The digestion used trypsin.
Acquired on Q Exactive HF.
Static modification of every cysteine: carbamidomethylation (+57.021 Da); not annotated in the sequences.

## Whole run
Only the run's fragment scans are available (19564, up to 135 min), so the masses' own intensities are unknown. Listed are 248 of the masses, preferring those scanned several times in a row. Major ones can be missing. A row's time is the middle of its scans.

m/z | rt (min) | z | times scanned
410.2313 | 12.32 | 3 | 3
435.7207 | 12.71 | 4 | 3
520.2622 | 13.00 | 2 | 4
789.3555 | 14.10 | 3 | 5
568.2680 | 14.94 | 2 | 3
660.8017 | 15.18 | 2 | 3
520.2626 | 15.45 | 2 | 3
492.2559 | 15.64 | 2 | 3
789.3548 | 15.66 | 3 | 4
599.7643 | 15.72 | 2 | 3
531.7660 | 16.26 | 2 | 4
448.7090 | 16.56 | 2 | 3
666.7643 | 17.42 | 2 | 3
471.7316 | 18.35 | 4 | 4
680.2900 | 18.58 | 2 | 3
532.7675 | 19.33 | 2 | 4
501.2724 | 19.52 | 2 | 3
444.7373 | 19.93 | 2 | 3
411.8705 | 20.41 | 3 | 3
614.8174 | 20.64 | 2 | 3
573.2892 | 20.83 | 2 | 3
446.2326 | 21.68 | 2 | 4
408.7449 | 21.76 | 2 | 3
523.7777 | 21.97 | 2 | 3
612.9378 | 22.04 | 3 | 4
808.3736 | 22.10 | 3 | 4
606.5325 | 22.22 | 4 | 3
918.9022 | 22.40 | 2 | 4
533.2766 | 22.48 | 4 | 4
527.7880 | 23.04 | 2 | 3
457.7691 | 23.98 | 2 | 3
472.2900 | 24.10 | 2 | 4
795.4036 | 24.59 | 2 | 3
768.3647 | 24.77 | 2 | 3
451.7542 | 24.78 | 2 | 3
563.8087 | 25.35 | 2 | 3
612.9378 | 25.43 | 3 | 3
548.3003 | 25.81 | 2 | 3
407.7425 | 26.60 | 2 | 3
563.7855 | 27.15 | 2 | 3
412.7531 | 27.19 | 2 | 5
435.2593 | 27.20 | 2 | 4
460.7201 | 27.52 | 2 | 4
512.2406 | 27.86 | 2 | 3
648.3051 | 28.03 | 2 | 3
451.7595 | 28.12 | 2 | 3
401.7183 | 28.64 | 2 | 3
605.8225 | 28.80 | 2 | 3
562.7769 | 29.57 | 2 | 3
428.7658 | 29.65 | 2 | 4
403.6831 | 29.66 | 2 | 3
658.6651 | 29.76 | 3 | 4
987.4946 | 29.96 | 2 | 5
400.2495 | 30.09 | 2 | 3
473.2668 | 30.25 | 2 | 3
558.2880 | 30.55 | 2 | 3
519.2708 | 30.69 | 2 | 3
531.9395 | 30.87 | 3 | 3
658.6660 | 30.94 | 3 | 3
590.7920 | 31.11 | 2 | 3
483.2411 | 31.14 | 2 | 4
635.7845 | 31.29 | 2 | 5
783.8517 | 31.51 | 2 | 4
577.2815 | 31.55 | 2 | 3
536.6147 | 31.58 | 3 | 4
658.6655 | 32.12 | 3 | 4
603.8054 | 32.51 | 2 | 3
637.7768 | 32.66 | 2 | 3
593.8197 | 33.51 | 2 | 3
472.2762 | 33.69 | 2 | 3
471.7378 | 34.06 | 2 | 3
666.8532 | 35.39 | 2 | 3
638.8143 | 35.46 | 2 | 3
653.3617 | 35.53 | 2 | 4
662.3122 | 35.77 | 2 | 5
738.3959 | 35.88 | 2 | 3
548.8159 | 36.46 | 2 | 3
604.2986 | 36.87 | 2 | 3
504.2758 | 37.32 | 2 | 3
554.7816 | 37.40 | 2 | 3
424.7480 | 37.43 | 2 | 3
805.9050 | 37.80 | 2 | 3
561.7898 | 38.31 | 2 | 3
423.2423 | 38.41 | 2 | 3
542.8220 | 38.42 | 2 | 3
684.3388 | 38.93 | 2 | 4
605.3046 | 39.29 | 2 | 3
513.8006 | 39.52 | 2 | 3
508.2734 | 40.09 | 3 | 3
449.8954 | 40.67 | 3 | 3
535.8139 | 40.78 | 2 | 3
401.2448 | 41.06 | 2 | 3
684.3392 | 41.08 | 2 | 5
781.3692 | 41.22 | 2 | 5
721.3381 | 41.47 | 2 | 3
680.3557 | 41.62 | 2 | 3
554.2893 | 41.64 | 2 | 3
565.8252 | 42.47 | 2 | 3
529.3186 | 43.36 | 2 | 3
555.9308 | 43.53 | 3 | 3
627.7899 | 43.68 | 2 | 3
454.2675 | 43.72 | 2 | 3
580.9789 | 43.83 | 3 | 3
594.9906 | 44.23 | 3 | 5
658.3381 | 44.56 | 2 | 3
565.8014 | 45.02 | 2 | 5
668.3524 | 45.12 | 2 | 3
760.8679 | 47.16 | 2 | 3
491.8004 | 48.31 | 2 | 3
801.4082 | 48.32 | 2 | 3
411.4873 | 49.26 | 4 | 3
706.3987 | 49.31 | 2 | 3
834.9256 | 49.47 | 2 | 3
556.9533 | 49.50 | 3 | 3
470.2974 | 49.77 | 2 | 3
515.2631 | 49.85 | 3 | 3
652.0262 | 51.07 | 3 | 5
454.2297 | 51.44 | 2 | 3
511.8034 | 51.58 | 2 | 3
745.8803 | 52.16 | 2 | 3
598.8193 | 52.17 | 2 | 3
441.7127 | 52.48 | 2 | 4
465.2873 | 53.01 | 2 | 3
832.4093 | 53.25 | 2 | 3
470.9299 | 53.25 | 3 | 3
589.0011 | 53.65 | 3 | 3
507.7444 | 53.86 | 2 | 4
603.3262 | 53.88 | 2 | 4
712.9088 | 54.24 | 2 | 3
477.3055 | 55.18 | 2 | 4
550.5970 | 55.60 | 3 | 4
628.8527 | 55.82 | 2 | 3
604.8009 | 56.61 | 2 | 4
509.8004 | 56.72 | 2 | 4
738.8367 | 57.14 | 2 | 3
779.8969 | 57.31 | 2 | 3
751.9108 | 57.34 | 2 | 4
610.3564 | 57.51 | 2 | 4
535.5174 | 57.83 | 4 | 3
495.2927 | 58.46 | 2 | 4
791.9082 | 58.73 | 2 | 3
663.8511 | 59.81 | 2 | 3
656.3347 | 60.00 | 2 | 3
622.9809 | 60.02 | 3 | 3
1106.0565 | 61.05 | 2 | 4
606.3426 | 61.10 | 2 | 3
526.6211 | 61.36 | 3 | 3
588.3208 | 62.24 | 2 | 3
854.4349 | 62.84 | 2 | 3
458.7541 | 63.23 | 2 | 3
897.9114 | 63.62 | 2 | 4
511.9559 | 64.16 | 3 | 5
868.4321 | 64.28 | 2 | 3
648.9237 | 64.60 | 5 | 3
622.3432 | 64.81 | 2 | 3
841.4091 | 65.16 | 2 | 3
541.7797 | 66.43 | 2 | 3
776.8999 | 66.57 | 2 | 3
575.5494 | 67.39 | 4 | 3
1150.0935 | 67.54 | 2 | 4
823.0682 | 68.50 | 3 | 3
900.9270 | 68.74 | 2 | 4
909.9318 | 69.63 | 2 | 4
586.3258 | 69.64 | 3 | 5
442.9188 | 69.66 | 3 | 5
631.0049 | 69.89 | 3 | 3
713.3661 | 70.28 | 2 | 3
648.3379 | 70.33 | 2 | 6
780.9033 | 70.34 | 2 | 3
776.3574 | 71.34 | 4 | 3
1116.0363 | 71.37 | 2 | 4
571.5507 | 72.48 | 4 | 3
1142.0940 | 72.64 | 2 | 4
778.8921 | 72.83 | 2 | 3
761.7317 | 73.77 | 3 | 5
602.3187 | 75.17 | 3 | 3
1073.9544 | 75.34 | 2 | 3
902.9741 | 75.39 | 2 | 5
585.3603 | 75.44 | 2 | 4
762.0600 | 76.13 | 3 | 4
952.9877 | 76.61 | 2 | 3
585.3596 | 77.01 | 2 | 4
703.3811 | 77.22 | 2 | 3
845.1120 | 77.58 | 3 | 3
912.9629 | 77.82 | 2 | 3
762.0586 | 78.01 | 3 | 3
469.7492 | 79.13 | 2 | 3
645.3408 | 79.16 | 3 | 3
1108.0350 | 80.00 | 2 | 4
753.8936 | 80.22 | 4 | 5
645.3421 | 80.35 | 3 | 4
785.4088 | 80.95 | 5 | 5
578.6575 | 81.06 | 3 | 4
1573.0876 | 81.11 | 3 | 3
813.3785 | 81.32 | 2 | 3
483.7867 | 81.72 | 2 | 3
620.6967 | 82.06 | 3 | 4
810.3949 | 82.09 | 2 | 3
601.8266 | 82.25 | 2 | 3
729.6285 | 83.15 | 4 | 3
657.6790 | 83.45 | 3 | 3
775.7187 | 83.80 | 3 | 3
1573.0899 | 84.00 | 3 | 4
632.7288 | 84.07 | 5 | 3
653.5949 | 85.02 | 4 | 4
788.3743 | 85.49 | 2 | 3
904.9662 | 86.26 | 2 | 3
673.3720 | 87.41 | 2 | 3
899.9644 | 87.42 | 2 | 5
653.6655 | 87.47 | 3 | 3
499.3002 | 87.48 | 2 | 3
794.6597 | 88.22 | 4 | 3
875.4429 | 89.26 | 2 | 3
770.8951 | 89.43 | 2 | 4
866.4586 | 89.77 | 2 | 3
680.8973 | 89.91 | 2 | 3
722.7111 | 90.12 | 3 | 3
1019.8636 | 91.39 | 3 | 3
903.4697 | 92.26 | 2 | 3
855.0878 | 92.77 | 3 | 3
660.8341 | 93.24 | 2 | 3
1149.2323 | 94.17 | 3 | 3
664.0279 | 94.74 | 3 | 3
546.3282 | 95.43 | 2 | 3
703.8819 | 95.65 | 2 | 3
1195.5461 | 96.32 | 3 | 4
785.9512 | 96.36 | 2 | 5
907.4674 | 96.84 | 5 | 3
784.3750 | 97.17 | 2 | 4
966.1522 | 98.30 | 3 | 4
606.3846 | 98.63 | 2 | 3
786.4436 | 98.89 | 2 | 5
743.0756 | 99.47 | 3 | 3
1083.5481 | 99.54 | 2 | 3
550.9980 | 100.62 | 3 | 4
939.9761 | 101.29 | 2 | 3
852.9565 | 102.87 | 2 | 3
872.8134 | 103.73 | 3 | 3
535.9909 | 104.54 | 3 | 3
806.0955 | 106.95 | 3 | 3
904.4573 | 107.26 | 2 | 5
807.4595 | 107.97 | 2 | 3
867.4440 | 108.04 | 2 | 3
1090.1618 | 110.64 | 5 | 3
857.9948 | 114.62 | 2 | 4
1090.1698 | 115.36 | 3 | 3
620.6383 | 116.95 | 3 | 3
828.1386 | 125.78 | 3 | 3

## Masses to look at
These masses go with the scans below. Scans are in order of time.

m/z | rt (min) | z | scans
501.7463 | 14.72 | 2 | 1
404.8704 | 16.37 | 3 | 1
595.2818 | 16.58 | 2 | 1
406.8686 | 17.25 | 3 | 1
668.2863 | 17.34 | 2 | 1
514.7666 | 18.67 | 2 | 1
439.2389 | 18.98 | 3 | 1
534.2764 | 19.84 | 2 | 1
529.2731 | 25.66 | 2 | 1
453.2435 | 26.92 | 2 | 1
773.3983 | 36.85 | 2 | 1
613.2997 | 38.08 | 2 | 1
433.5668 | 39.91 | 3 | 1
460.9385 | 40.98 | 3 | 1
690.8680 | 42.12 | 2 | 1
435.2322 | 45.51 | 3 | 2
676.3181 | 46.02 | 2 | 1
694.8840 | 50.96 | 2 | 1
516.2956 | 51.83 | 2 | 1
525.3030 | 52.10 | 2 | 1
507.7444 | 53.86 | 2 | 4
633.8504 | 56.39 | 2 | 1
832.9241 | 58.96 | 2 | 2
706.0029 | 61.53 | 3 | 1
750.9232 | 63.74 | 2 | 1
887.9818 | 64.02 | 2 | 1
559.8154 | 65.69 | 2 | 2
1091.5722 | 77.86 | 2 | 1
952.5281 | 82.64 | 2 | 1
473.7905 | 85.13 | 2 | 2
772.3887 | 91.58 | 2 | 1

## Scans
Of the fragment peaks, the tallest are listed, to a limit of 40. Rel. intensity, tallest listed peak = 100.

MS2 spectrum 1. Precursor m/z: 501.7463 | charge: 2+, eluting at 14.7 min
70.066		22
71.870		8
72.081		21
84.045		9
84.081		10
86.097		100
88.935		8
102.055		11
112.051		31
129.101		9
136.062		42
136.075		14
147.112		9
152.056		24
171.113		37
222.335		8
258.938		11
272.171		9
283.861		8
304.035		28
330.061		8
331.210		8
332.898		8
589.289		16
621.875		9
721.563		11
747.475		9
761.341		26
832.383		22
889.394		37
Fragment ions: immonium L/I 86.097; y9 889.394; b2 171.113; y7 761.341; y8 832.383; immonium V 72.081; y5 589.289; immonium E 102.055; immonium E-18 84.045; y3 331.210
ID: IGAGDEEVGR
Probability: 0.99

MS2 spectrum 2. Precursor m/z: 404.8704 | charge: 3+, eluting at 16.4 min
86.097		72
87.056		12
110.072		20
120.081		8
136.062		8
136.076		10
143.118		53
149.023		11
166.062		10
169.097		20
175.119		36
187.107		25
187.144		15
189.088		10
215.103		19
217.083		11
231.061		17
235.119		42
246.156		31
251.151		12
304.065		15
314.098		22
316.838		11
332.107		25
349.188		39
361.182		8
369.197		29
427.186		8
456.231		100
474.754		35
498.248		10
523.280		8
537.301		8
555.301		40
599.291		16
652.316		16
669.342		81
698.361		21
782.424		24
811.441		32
Fragment ions: y4 456.231; y6 669.342; immonium L/I 86.097; y5 555.301; y1 175.119; y3 369.197; DDT internal 332.107; a2 187.107; y7 782.424; DDT-18 internal 314.098; immonium H 110.072; b2 215.103; DD internal 231.061; y6-17 652.316; immonium N 87.056; DT internal 217.083; DT-28 internal 189.088
ID: VDDTLNVSGHR
Probability: 0.99

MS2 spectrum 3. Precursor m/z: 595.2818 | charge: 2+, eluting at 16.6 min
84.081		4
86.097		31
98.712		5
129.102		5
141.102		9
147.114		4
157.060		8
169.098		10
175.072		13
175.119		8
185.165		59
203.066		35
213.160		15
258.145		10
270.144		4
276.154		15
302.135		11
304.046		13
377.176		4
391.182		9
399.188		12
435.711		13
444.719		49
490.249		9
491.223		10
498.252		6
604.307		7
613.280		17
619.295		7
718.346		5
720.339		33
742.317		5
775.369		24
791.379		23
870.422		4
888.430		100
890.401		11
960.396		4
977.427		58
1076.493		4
Fragment ions: y8 888.430; y8^2 444.719; b2 203.066; y6 720.339; y7 791.379; PATEVD internal 613.280; y2 276.154; a2 175.072; y8-18^2 435.711; b4 399.188; b3 302.135; PA internal 169.098; y2-18 258.145; PA-28 internal 141.102; y3 391.182; y4 490.249; y5 619.295; PATEV internal 498.252; y1-18 129.102; immonium K-17 84.081; y8-18 870.422; y1 147.114; PAT internal 270.144
ID: SDVPATEVDEK
Probability: 0.99

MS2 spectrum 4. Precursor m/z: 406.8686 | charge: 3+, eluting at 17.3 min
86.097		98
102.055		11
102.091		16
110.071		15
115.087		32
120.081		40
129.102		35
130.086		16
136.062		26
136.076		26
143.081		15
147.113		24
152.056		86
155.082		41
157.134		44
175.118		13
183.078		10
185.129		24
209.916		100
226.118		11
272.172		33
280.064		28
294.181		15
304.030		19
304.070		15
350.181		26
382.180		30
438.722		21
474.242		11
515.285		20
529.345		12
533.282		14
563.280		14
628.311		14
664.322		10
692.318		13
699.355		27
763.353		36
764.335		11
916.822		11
Fragment ions: immonium L/I 86.097; immonium F 120.081; y6 763.353; y1-18 129.102; y6^2 382.180; y6-64 699.355; y6-64^2 350.181; y1 147.113; y7^2 438.722; y1-17 130.086; y2 294.181; immonium H 110.071; y5 692.318; y8^2 474.242; a1 102.055; b2-18 183.078
ID: EAAALAM[Oxidation]NHFK
Probability: 0.99

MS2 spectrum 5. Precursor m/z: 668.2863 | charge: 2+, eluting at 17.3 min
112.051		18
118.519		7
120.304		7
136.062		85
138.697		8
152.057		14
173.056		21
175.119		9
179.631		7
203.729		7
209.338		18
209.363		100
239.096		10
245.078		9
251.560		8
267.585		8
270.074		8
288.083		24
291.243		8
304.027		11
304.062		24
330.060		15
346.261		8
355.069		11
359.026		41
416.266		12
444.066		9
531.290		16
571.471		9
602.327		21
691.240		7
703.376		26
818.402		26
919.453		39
Fragment ions: y8 919.453; y6 703.376; y7 818.402; b3 288.083; y5 602.327; b2 173.056; y4 531.290; y3 416.266; y1 175.119; b3-18 270.074
ID: DGDETDTADLQR
Probability: 0.99

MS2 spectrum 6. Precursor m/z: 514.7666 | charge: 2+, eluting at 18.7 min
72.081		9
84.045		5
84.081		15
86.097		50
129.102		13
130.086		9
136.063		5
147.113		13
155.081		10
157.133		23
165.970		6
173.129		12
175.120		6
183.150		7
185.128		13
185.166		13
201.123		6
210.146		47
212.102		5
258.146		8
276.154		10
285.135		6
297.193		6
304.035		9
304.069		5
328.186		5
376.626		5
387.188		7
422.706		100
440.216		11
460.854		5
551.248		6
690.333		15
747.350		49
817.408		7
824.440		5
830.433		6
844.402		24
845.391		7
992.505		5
Fragment ions: y8^2 422.706; immonium L/I 86.097; y7 747.350; y8 844.402; a2 157.133; y6 690.333; immonium K-17 84.081; b2 185.128; y1 147.113; y1-18 129.102; PGGLD internal 440.216; PG internal 155.081; y2 276.154; y1-17 130.086; y2-18 258.146; y3-18 387.188; immonium E-18 84.045; PGG internal 212.102
ID: IAPGGLDEEK
Probability: 0.99

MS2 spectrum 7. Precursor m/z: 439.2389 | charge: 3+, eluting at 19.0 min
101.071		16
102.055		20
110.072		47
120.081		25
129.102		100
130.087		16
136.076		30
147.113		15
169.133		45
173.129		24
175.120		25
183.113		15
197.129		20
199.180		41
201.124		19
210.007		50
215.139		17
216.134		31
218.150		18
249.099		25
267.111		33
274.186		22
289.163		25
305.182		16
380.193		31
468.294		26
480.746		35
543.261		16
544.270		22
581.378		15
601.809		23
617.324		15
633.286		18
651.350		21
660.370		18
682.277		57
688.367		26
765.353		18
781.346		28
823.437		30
Fragment ions: immonium H 110.072; a2 199.180; y8^2 480.746; LEH internal 380.193; immonium Y 136.076; y7 823.437; y10^2 601.809; y5-17 544.270; immonium E 102.055; y2-17 201.124; y6 660.370; y2 218.150; immonium Q 101.071; y3 305.182
ID: ILEHYVQQSKA
Probability: 0.99

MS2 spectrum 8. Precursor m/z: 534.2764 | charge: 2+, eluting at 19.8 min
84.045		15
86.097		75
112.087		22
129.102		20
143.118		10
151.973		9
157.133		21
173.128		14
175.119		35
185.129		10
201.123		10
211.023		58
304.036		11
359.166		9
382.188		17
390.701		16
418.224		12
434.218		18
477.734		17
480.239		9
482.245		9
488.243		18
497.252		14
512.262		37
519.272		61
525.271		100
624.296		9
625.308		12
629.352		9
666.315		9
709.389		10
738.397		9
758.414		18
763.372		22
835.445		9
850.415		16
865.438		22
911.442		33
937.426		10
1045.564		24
Fragment ions: none
ID: unidentified

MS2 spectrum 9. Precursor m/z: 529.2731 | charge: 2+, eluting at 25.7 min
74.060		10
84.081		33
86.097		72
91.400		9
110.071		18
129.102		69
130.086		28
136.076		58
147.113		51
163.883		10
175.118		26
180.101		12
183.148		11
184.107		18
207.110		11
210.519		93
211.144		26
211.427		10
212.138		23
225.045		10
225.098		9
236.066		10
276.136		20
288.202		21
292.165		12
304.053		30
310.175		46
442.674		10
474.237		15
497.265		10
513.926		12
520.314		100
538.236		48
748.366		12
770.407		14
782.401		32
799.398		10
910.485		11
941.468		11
Fragment ions: y4 520.314; immonium L/I 86.097; y1-18 129.102; immonium Y 136.076; y1 147.113; b4 538.236; y2 310.175; immonium K-17 84.081; y6 782.401; y1-17 130.086; PL internal 211.144; b2-64 212.138; b2 276.136; b4-64 474.237; b6 748.366; y2-18 292.165; PL-28 internal 183.148
ID: M[Oxidation]KFDPLYK
Probability: 0.99

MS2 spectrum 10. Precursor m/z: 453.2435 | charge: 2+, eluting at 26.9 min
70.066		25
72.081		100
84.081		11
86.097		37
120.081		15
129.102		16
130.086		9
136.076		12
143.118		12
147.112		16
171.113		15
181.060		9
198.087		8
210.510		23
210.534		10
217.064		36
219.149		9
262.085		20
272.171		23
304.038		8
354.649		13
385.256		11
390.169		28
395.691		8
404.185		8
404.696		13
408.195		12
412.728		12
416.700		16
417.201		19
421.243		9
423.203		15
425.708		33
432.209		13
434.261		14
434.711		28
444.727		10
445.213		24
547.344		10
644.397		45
Fragment ions: y6 644.397; immonium L/I 86.097; immonium P 70.066; b2 262.085; y1-18 129.102; y1 147.112; y4 434.261; immonium K-17 84.081; p-17^2 444.727; y5 547.344; p-64^2 421.243; y1-17 130.086; b2-64 198.087
ID: M[Oxidation]NPLSSLK
Probability: 0.99

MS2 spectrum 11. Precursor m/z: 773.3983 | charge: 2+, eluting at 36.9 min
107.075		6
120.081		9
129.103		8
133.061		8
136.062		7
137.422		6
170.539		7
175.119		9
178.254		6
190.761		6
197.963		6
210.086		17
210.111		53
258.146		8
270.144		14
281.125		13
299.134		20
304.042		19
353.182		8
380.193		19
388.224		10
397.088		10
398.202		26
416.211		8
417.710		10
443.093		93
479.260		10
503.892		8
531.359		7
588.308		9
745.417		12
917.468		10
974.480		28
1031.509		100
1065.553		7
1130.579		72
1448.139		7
Fragment ions: y11 1031.509; y12 1130.579; y10 974.480; b5-18 398.202; b4-18 299.134; y7 745.417; y9 917.468; y1 175.119; b5 416.211; SVA internal 258.146
ID: GGTTVVGGGDSVAAIER
Probability: 0.90

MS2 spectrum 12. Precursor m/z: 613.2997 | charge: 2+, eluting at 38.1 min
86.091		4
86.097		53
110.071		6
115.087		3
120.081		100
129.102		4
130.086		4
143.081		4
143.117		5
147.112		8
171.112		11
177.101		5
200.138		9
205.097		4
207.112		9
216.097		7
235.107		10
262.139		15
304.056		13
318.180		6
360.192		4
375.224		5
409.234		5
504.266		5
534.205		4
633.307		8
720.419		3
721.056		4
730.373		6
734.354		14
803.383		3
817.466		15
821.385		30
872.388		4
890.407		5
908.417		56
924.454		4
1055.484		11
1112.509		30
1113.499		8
Fragment ions: immonium F 120.081; y8 908.417; immonium L/I 86.097; y7 821.385; y10 1112.509; y2 262.139; y6 734.354; y9 1055.484; b2 171.112; FS internal 235.107; FS-28 internal 207.112; y1 147.112; y5 633.307; b3 318.180; y3 375.224; y4 504.266; GF-28 internal 177.101; a2 143.117; y8-18 890.407; y1-17 130.086; y1-18 129.102; GF internal 205.097; y7-18 803.383
ID: LGFSSTEEIDK
Probability: 0.99

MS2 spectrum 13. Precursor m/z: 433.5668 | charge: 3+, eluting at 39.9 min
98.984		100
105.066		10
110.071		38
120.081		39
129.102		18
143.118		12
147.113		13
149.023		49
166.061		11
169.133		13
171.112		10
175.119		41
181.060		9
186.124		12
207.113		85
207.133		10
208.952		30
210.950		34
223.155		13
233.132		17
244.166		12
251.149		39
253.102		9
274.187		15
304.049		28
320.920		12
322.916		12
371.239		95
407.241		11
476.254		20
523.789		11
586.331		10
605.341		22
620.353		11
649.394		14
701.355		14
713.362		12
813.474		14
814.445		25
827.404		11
Fragment ions: y3 371.239; a2 207.113; y1 175.119; IH internal 251.149; immonium F 120.081; immonium H 110.071; y7 814.445; y8^2 476.254; y2 274.187; y6 701.355; IH-28 internal 223.155; b6 713.362; y3^2 186.124; b7 827.404; y9-18^2 523.789; y5 586.331
ID: SFIHLDNTPVR
Probability: 0.99

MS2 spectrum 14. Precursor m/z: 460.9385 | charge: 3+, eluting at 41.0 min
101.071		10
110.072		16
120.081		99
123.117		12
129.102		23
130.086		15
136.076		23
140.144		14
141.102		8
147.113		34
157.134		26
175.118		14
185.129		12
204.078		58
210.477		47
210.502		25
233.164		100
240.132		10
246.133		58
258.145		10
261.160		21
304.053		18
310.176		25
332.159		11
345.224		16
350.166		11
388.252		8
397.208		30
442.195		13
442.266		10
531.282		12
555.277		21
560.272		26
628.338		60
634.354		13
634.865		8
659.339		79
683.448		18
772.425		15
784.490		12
Fragment ions: immonium F 120.081; y1 147.113; a2 157.134; y1-18 129.102; y6 683.448; immonium H 110.072; y1-17 130.086; y11^2 634.354; y7 784.490; b2 185.129; y2-17 258.145; immonium Q 101.071; y3 388.252
ID: IAQFHTPVVLQK
Probability: 0.99

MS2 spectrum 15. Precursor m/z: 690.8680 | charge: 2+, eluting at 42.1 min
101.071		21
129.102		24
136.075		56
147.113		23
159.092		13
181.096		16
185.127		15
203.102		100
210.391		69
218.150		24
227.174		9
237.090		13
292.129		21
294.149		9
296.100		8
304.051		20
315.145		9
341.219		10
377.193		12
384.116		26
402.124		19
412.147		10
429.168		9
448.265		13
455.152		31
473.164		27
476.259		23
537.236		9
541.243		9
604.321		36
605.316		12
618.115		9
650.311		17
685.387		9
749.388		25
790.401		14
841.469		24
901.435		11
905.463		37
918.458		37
Fragment ions: immonium Y 136.075; y8 905.463; y6 749.388; y1-18 129.102; y1 147.113; b4 476.259; immonium Q 101.071; y5 650.311; b2 185.127; y4 537.236; y2 294.149; y6-64 685.387
ID: LAYQGVVLNEM[Oxidation]K
Probability: 0.90

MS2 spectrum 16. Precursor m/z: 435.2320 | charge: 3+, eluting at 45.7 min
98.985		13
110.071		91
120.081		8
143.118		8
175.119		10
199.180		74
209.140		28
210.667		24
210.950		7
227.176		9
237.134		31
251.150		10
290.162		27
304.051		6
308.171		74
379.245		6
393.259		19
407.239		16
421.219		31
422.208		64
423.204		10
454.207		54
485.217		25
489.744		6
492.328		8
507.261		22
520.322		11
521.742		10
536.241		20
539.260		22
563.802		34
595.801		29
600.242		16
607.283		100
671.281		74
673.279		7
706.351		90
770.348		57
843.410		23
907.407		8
Fragment ions: y5-64 607.283; immonium H 110.071; y6-64 706.351; GLH internal 308.171; y5 671.281; a2 199.180; y7-64^2 422.208; y6 770.348; y7^2 454.207; y10-64^2 563.802; y3-64 421.219; y10^2 595.801; y3 485.217; y7-64 843.410; y9^2 539.260; y9-64^2 507.261; GLHV internal 407.239; y4 600.242; y1 175.119; b2 227.176; y7 907.407
ID: ILGLHVADYM[Oxidation]R
Probability: 0.99

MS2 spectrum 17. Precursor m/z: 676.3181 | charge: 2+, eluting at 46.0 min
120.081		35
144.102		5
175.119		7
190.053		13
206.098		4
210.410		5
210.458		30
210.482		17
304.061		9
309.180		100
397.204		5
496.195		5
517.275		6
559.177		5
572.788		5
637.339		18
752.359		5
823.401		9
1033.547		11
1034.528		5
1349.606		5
Fragment ions: y5 637.339; b1 190.053; y9 1033.547; y7 823.401; y1 175.119; y9^2 517.275; y10-18^2 572.788; y6 752.359
ID: [Acetyl]-M[Oxidation]EPLADPLHDR
Probability: 0.99

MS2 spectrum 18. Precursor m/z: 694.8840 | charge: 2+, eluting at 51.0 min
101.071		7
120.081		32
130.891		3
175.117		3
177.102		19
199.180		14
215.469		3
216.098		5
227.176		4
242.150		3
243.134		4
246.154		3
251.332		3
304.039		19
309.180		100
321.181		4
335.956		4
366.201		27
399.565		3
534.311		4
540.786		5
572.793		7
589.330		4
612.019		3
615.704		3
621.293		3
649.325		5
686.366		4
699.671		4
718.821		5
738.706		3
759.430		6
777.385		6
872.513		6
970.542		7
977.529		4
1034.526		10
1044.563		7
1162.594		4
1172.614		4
Fragment ions: a2 199.180; y9 1034.526; y10-18^2 572.793; immonium Q 101.071; y6 777.385; y5 649.325; y4 534.311; b2 227.176; y10 1162.594; p-17^2 686.366; y1 175.117
ID: LIQGSLQDVM[Oxidation]IR
Probability: 0.99

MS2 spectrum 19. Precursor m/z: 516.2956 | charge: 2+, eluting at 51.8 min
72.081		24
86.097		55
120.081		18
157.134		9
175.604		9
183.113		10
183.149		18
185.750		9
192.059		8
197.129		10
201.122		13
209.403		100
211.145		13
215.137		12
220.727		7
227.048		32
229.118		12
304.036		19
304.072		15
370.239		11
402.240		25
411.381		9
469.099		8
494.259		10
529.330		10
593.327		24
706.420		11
Fragment ions: immonium L/I 86.097; y7^2 402.240; y5 593.327; immonium V 72.081; a2 201.122; b2 229.118; y6 706.420; y7-64^2 370.239; y4 494.259; y5-64 529.330
ID: IDPLVSLM[Oxidation]K
Probability: 0.98

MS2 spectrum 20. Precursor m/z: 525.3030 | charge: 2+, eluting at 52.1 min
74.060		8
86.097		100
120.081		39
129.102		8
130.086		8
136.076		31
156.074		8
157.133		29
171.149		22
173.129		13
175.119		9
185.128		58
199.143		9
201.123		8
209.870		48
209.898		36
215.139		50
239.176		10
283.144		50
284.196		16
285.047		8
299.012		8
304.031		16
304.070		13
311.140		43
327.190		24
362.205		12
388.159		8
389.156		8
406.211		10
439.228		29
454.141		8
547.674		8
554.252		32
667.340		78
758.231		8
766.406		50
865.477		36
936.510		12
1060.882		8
Fragment ions: immonium L/I 86.097; y5 667.340; b2 185.128; y6 766.406; y7 865.477; y4 554.252; immonium Y 136.076; y3 439.228; a2 157.133; VV-28 internal 171.149; b3 284.196; y8 936.510; y1 175.119; VV internal 199.143; immonium T 74.060
ID: LAVVLDYTR
Probability: 0.99

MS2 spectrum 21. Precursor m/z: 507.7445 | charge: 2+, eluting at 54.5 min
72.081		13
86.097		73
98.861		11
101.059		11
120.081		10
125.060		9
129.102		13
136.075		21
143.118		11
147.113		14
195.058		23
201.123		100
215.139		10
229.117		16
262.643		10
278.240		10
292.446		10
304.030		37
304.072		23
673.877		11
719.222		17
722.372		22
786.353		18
Fragment ions: none
ID: not identified

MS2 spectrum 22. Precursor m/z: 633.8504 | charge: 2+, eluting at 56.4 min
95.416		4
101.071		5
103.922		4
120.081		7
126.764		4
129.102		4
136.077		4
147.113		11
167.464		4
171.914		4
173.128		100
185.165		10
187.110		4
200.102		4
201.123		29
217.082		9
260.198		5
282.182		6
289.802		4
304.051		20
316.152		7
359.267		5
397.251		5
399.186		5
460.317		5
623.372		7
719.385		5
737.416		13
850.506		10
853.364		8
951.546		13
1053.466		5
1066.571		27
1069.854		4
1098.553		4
Fragment ions: a2 173.128; b2 201.123; y9 1066.571; y6 737.416; y8 951.546; y1 147.113; y7 850.506; DT internal 217.082; b3 316.152; y5 623.372; y4 460.317; y2 260.198; b4-18 399.186; y3 359.267; y1-18 129.102; immonium Y 136.077
ID: SLDTLNYTVIK
Probability: 0.99

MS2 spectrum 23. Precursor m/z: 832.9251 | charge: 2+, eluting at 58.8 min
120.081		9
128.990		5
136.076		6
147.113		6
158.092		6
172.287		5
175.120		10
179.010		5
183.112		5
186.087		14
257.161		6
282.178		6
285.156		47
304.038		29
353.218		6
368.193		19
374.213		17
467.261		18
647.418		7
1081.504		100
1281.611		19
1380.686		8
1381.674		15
Fragment ions: y9 1081.504; b3 285.156; y11 1281.611; b5-18 467.261; y3 374.213; b2 186.087; y1 175.120; immonium F 120.081; y12 1380.686; immonium Y 136.076; a3 257.161; a2 158.092
ID: NAVVTVPAYFNDAQR
Probability: 0.90

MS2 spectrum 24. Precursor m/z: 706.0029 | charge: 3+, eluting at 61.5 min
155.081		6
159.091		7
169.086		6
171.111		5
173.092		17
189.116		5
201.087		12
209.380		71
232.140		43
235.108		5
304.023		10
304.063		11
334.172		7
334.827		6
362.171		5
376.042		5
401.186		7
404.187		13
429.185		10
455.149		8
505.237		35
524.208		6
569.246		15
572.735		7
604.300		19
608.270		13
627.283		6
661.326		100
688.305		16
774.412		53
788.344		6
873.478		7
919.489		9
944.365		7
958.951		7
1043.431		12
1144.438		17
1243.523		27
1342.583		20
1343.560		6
Fragment ions: y7 661.326; y8 774.412; y2 232.140; y5 505.237; b12 1243.523; b13 1342.583; y6 604.300; a2 173.092; b11 1144.438; y4 404.187; b2 201.087; HSDD internal 455.149; b11^2 572.735; y9 873.478; LG internal 171.111
ID: AEGGFDIHSDDVVLGVTGDGR
Probability: 0.90

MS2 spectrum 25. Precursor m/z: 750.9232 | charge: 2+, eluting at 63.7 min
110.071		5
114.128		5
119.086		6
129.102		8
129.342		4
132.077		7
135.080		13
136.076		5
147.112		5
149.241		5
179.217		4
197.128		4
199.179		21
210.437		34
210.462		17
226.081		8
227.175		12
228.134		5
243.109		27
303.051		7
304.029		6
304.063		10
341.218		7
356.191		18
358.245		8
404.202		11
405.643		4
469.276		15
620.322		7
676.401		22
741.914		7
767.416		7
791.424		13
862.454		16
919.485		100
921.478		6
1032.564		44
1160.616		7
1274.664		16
Fragment ions: y10 1032.564; a2 199.179; INQ internal 356.191; y12 1274.664; b4 469.276; b2 227.175; y1-18 129.102; p-18^2 741.914; b3 341.218; y11 1160.616; y1 147.112
ID: LINQSLVMGIEVGK
Probability: 0.85
Next best: LINQLSVMGIEVGK (0.05)

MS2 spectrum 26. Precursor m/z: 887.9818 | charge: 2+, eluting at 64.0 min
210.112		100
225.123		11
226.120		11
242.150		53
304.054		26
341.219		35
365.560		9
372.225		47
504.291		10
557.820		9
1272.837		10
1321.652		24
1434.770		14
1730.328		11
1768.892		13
Fragment ions: b2 242.150; y3 372.225; b3 341.219; b2-17 225.123; PQ internal 226.120
ID: LQVIDETASAVYLPQK
Probability: 0.90

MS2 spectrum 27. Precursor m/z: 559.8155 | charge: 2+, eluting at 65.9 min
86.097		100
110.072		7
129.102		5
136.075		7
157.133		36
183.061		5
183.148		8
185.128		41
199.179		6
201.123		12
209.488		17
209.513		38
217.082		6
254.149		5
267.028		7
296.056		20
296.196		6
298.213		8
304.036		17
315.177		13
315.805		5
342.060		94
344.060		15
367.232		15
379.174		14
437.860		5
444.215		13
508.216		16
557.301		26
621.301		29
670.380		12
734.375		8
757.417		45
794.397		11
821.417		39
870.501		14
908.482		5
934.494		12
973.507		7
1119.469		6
Fragment ions: immonium L/I 86.097; y7-64 757.417; b2 185.128; y7 821.417; a2 157.133; y5 621.301; y5-64 557.301; y4 508.216; b4-18 367.232; y8-64 870.501; y3 379.174; y3-64 315.177; y8 934.494; IS internal 201.123; y6 734.375; b3 298.213
ID: ALISILEGM[Oxidation]R
Probability: 0.99

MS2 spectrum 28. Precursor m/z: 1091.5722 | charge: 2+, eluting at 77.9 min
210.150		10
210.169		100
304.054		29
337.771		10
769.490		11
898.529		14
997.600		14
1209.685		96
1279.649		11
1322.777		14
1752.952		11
Fragment ions: y11 1209.685; y9 997.600; y8 898.529; y12 1322.777; y7 769.490
ID: LVDQQM[Oxidation]ELPDVEGTPLLIR
Probability: 0.90

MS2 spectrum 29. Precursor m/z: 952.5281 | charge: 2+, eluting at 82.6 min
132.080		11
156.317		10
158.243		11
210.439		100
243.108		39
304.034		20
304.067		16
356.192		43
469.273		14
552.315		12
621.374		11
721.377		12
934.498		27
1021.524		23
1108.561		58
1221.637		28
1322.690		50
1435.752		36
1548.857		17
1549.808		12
Fragment ions: y10 1108.561; y12 1322.690; b3 356.192; b2 243.108; y11 1221.637; y8 934.498; y9 1021.524; y14 1548.857; b4 469.273; y5 621.374
ID: NQLLLTLSSPSEAIYVR
Probability: 0.99

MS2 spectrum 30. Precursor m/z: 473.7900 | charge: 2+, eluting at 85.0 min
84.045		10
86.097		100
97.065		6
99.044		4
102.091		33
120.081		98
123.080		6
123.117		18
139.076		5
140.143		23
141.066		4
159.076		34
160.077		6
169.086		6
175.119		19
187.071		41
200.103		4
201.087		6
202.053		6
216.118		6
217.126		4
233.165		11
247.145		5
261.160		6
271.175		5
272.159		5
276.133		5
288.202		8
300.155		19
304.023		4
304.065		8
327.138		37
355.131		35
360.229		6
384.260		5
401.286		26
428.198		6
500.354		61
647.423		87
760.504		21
Fragment ions: immonium L/I 86.097; immonium F 120.081; y5 647.423; y4 500.354; b2 187.071; a2 159.076; y3 401.286; y6 760.504; y1 175.119; b3 300.155; LF-28 internal 233.165; y2 288.202; LFV internal 360.229; LF internal 261.160; FV internal 247.145; y2-17 271.175; y3-17 384.260; a3 272.159
ID: DALFVLLR
Probability: 0.99

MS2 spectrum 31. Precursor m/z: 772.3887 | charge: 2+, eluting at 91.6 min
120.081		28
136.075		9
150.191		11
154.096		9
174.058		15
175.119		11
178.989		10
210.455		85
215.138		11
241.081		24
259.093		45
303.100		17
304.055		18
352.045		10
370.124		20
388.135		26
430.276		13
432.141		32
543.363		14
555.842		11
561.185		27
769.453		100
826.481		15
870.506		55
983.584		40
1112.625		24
Fragment ions: y7 769.453; y8 870.506; EE internal 259.093; y9 983.584; b3 432.141; b4 561.185; EEE internal 388.135; y10 1112.625; EE-18 internal 241.081; EEE-18 internal 370.124; b2 303.100; b1 174.058; y5 543.363; y4 430.276; y1 175.119; LT internal 215.138
ID: [Acetyl]-MEEELTPEILAAR
Probability: 0.99

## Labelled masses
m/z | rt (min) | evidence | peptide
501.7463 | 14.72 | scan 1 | IGAGDEEVGR
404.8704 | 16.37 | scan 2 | VDDTLNVSGHR
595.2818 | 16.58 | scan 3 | SDVPATEVDEK
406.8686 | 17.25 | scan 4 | EAAALAM[Oxidation]NHFK
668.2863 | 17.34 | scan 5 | DGDETDTADLQR
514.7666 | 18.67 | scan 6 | IAPGGLDEEK
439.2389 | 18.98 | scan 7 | ILEHYVQQSKA
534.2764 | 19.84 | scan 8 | unknown
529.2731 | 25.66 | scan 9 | M[Oxidation]KFDPLYK
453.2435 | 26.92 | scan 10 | M[Oxidation]NPLSSLK
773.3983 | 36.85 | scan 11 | GGTTVVGGGDSVAAIER
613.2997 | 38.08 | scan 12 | LGFSSTEEIDK
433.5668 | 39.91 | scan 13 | SFIHLDNTPVR
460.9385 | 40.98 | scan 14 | IAQFHTPVVLQK
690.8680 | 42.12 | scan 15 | LAYQGVVLNEM[Oxidation]K
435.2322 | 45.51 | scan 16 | ILGLHVADYM[Oxidation]R
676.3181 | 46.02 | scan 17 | [Acetyl]-M[Oxidation]EPLADPLHDR
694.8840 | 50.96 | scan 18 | LIQGSLQDVM[Oxidation]IR
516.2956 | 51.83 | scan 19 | IDPLVSLM[Oxidation]K
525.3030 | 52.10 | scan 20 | LAVVLDYTR
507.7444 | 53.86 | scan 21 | unknown
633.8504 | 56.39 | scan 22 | SLDTLNYTVIK
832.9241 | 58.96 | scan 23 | NAVVTVPAYFNDAQR
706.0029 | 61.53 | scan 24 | AEGGFDIHSDDVVLGVTGDGR
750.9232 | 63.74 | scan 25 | LINQSLVMGIEVGK
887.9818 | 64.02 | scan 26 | LQVIDETASAVYLPQK
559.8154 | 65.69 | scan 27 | ALISILEGM[Oxidation]R
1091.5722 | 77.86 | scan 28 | LVDQQM[Oxidation]ELPDVEGTPLLIR
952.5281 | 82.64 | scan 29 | NQLLLTLSSPSEAIYVR
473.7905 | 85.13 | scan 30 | DALFVLLR
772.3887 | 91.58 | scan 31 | [Acetyl]-MEEELTPEILAAR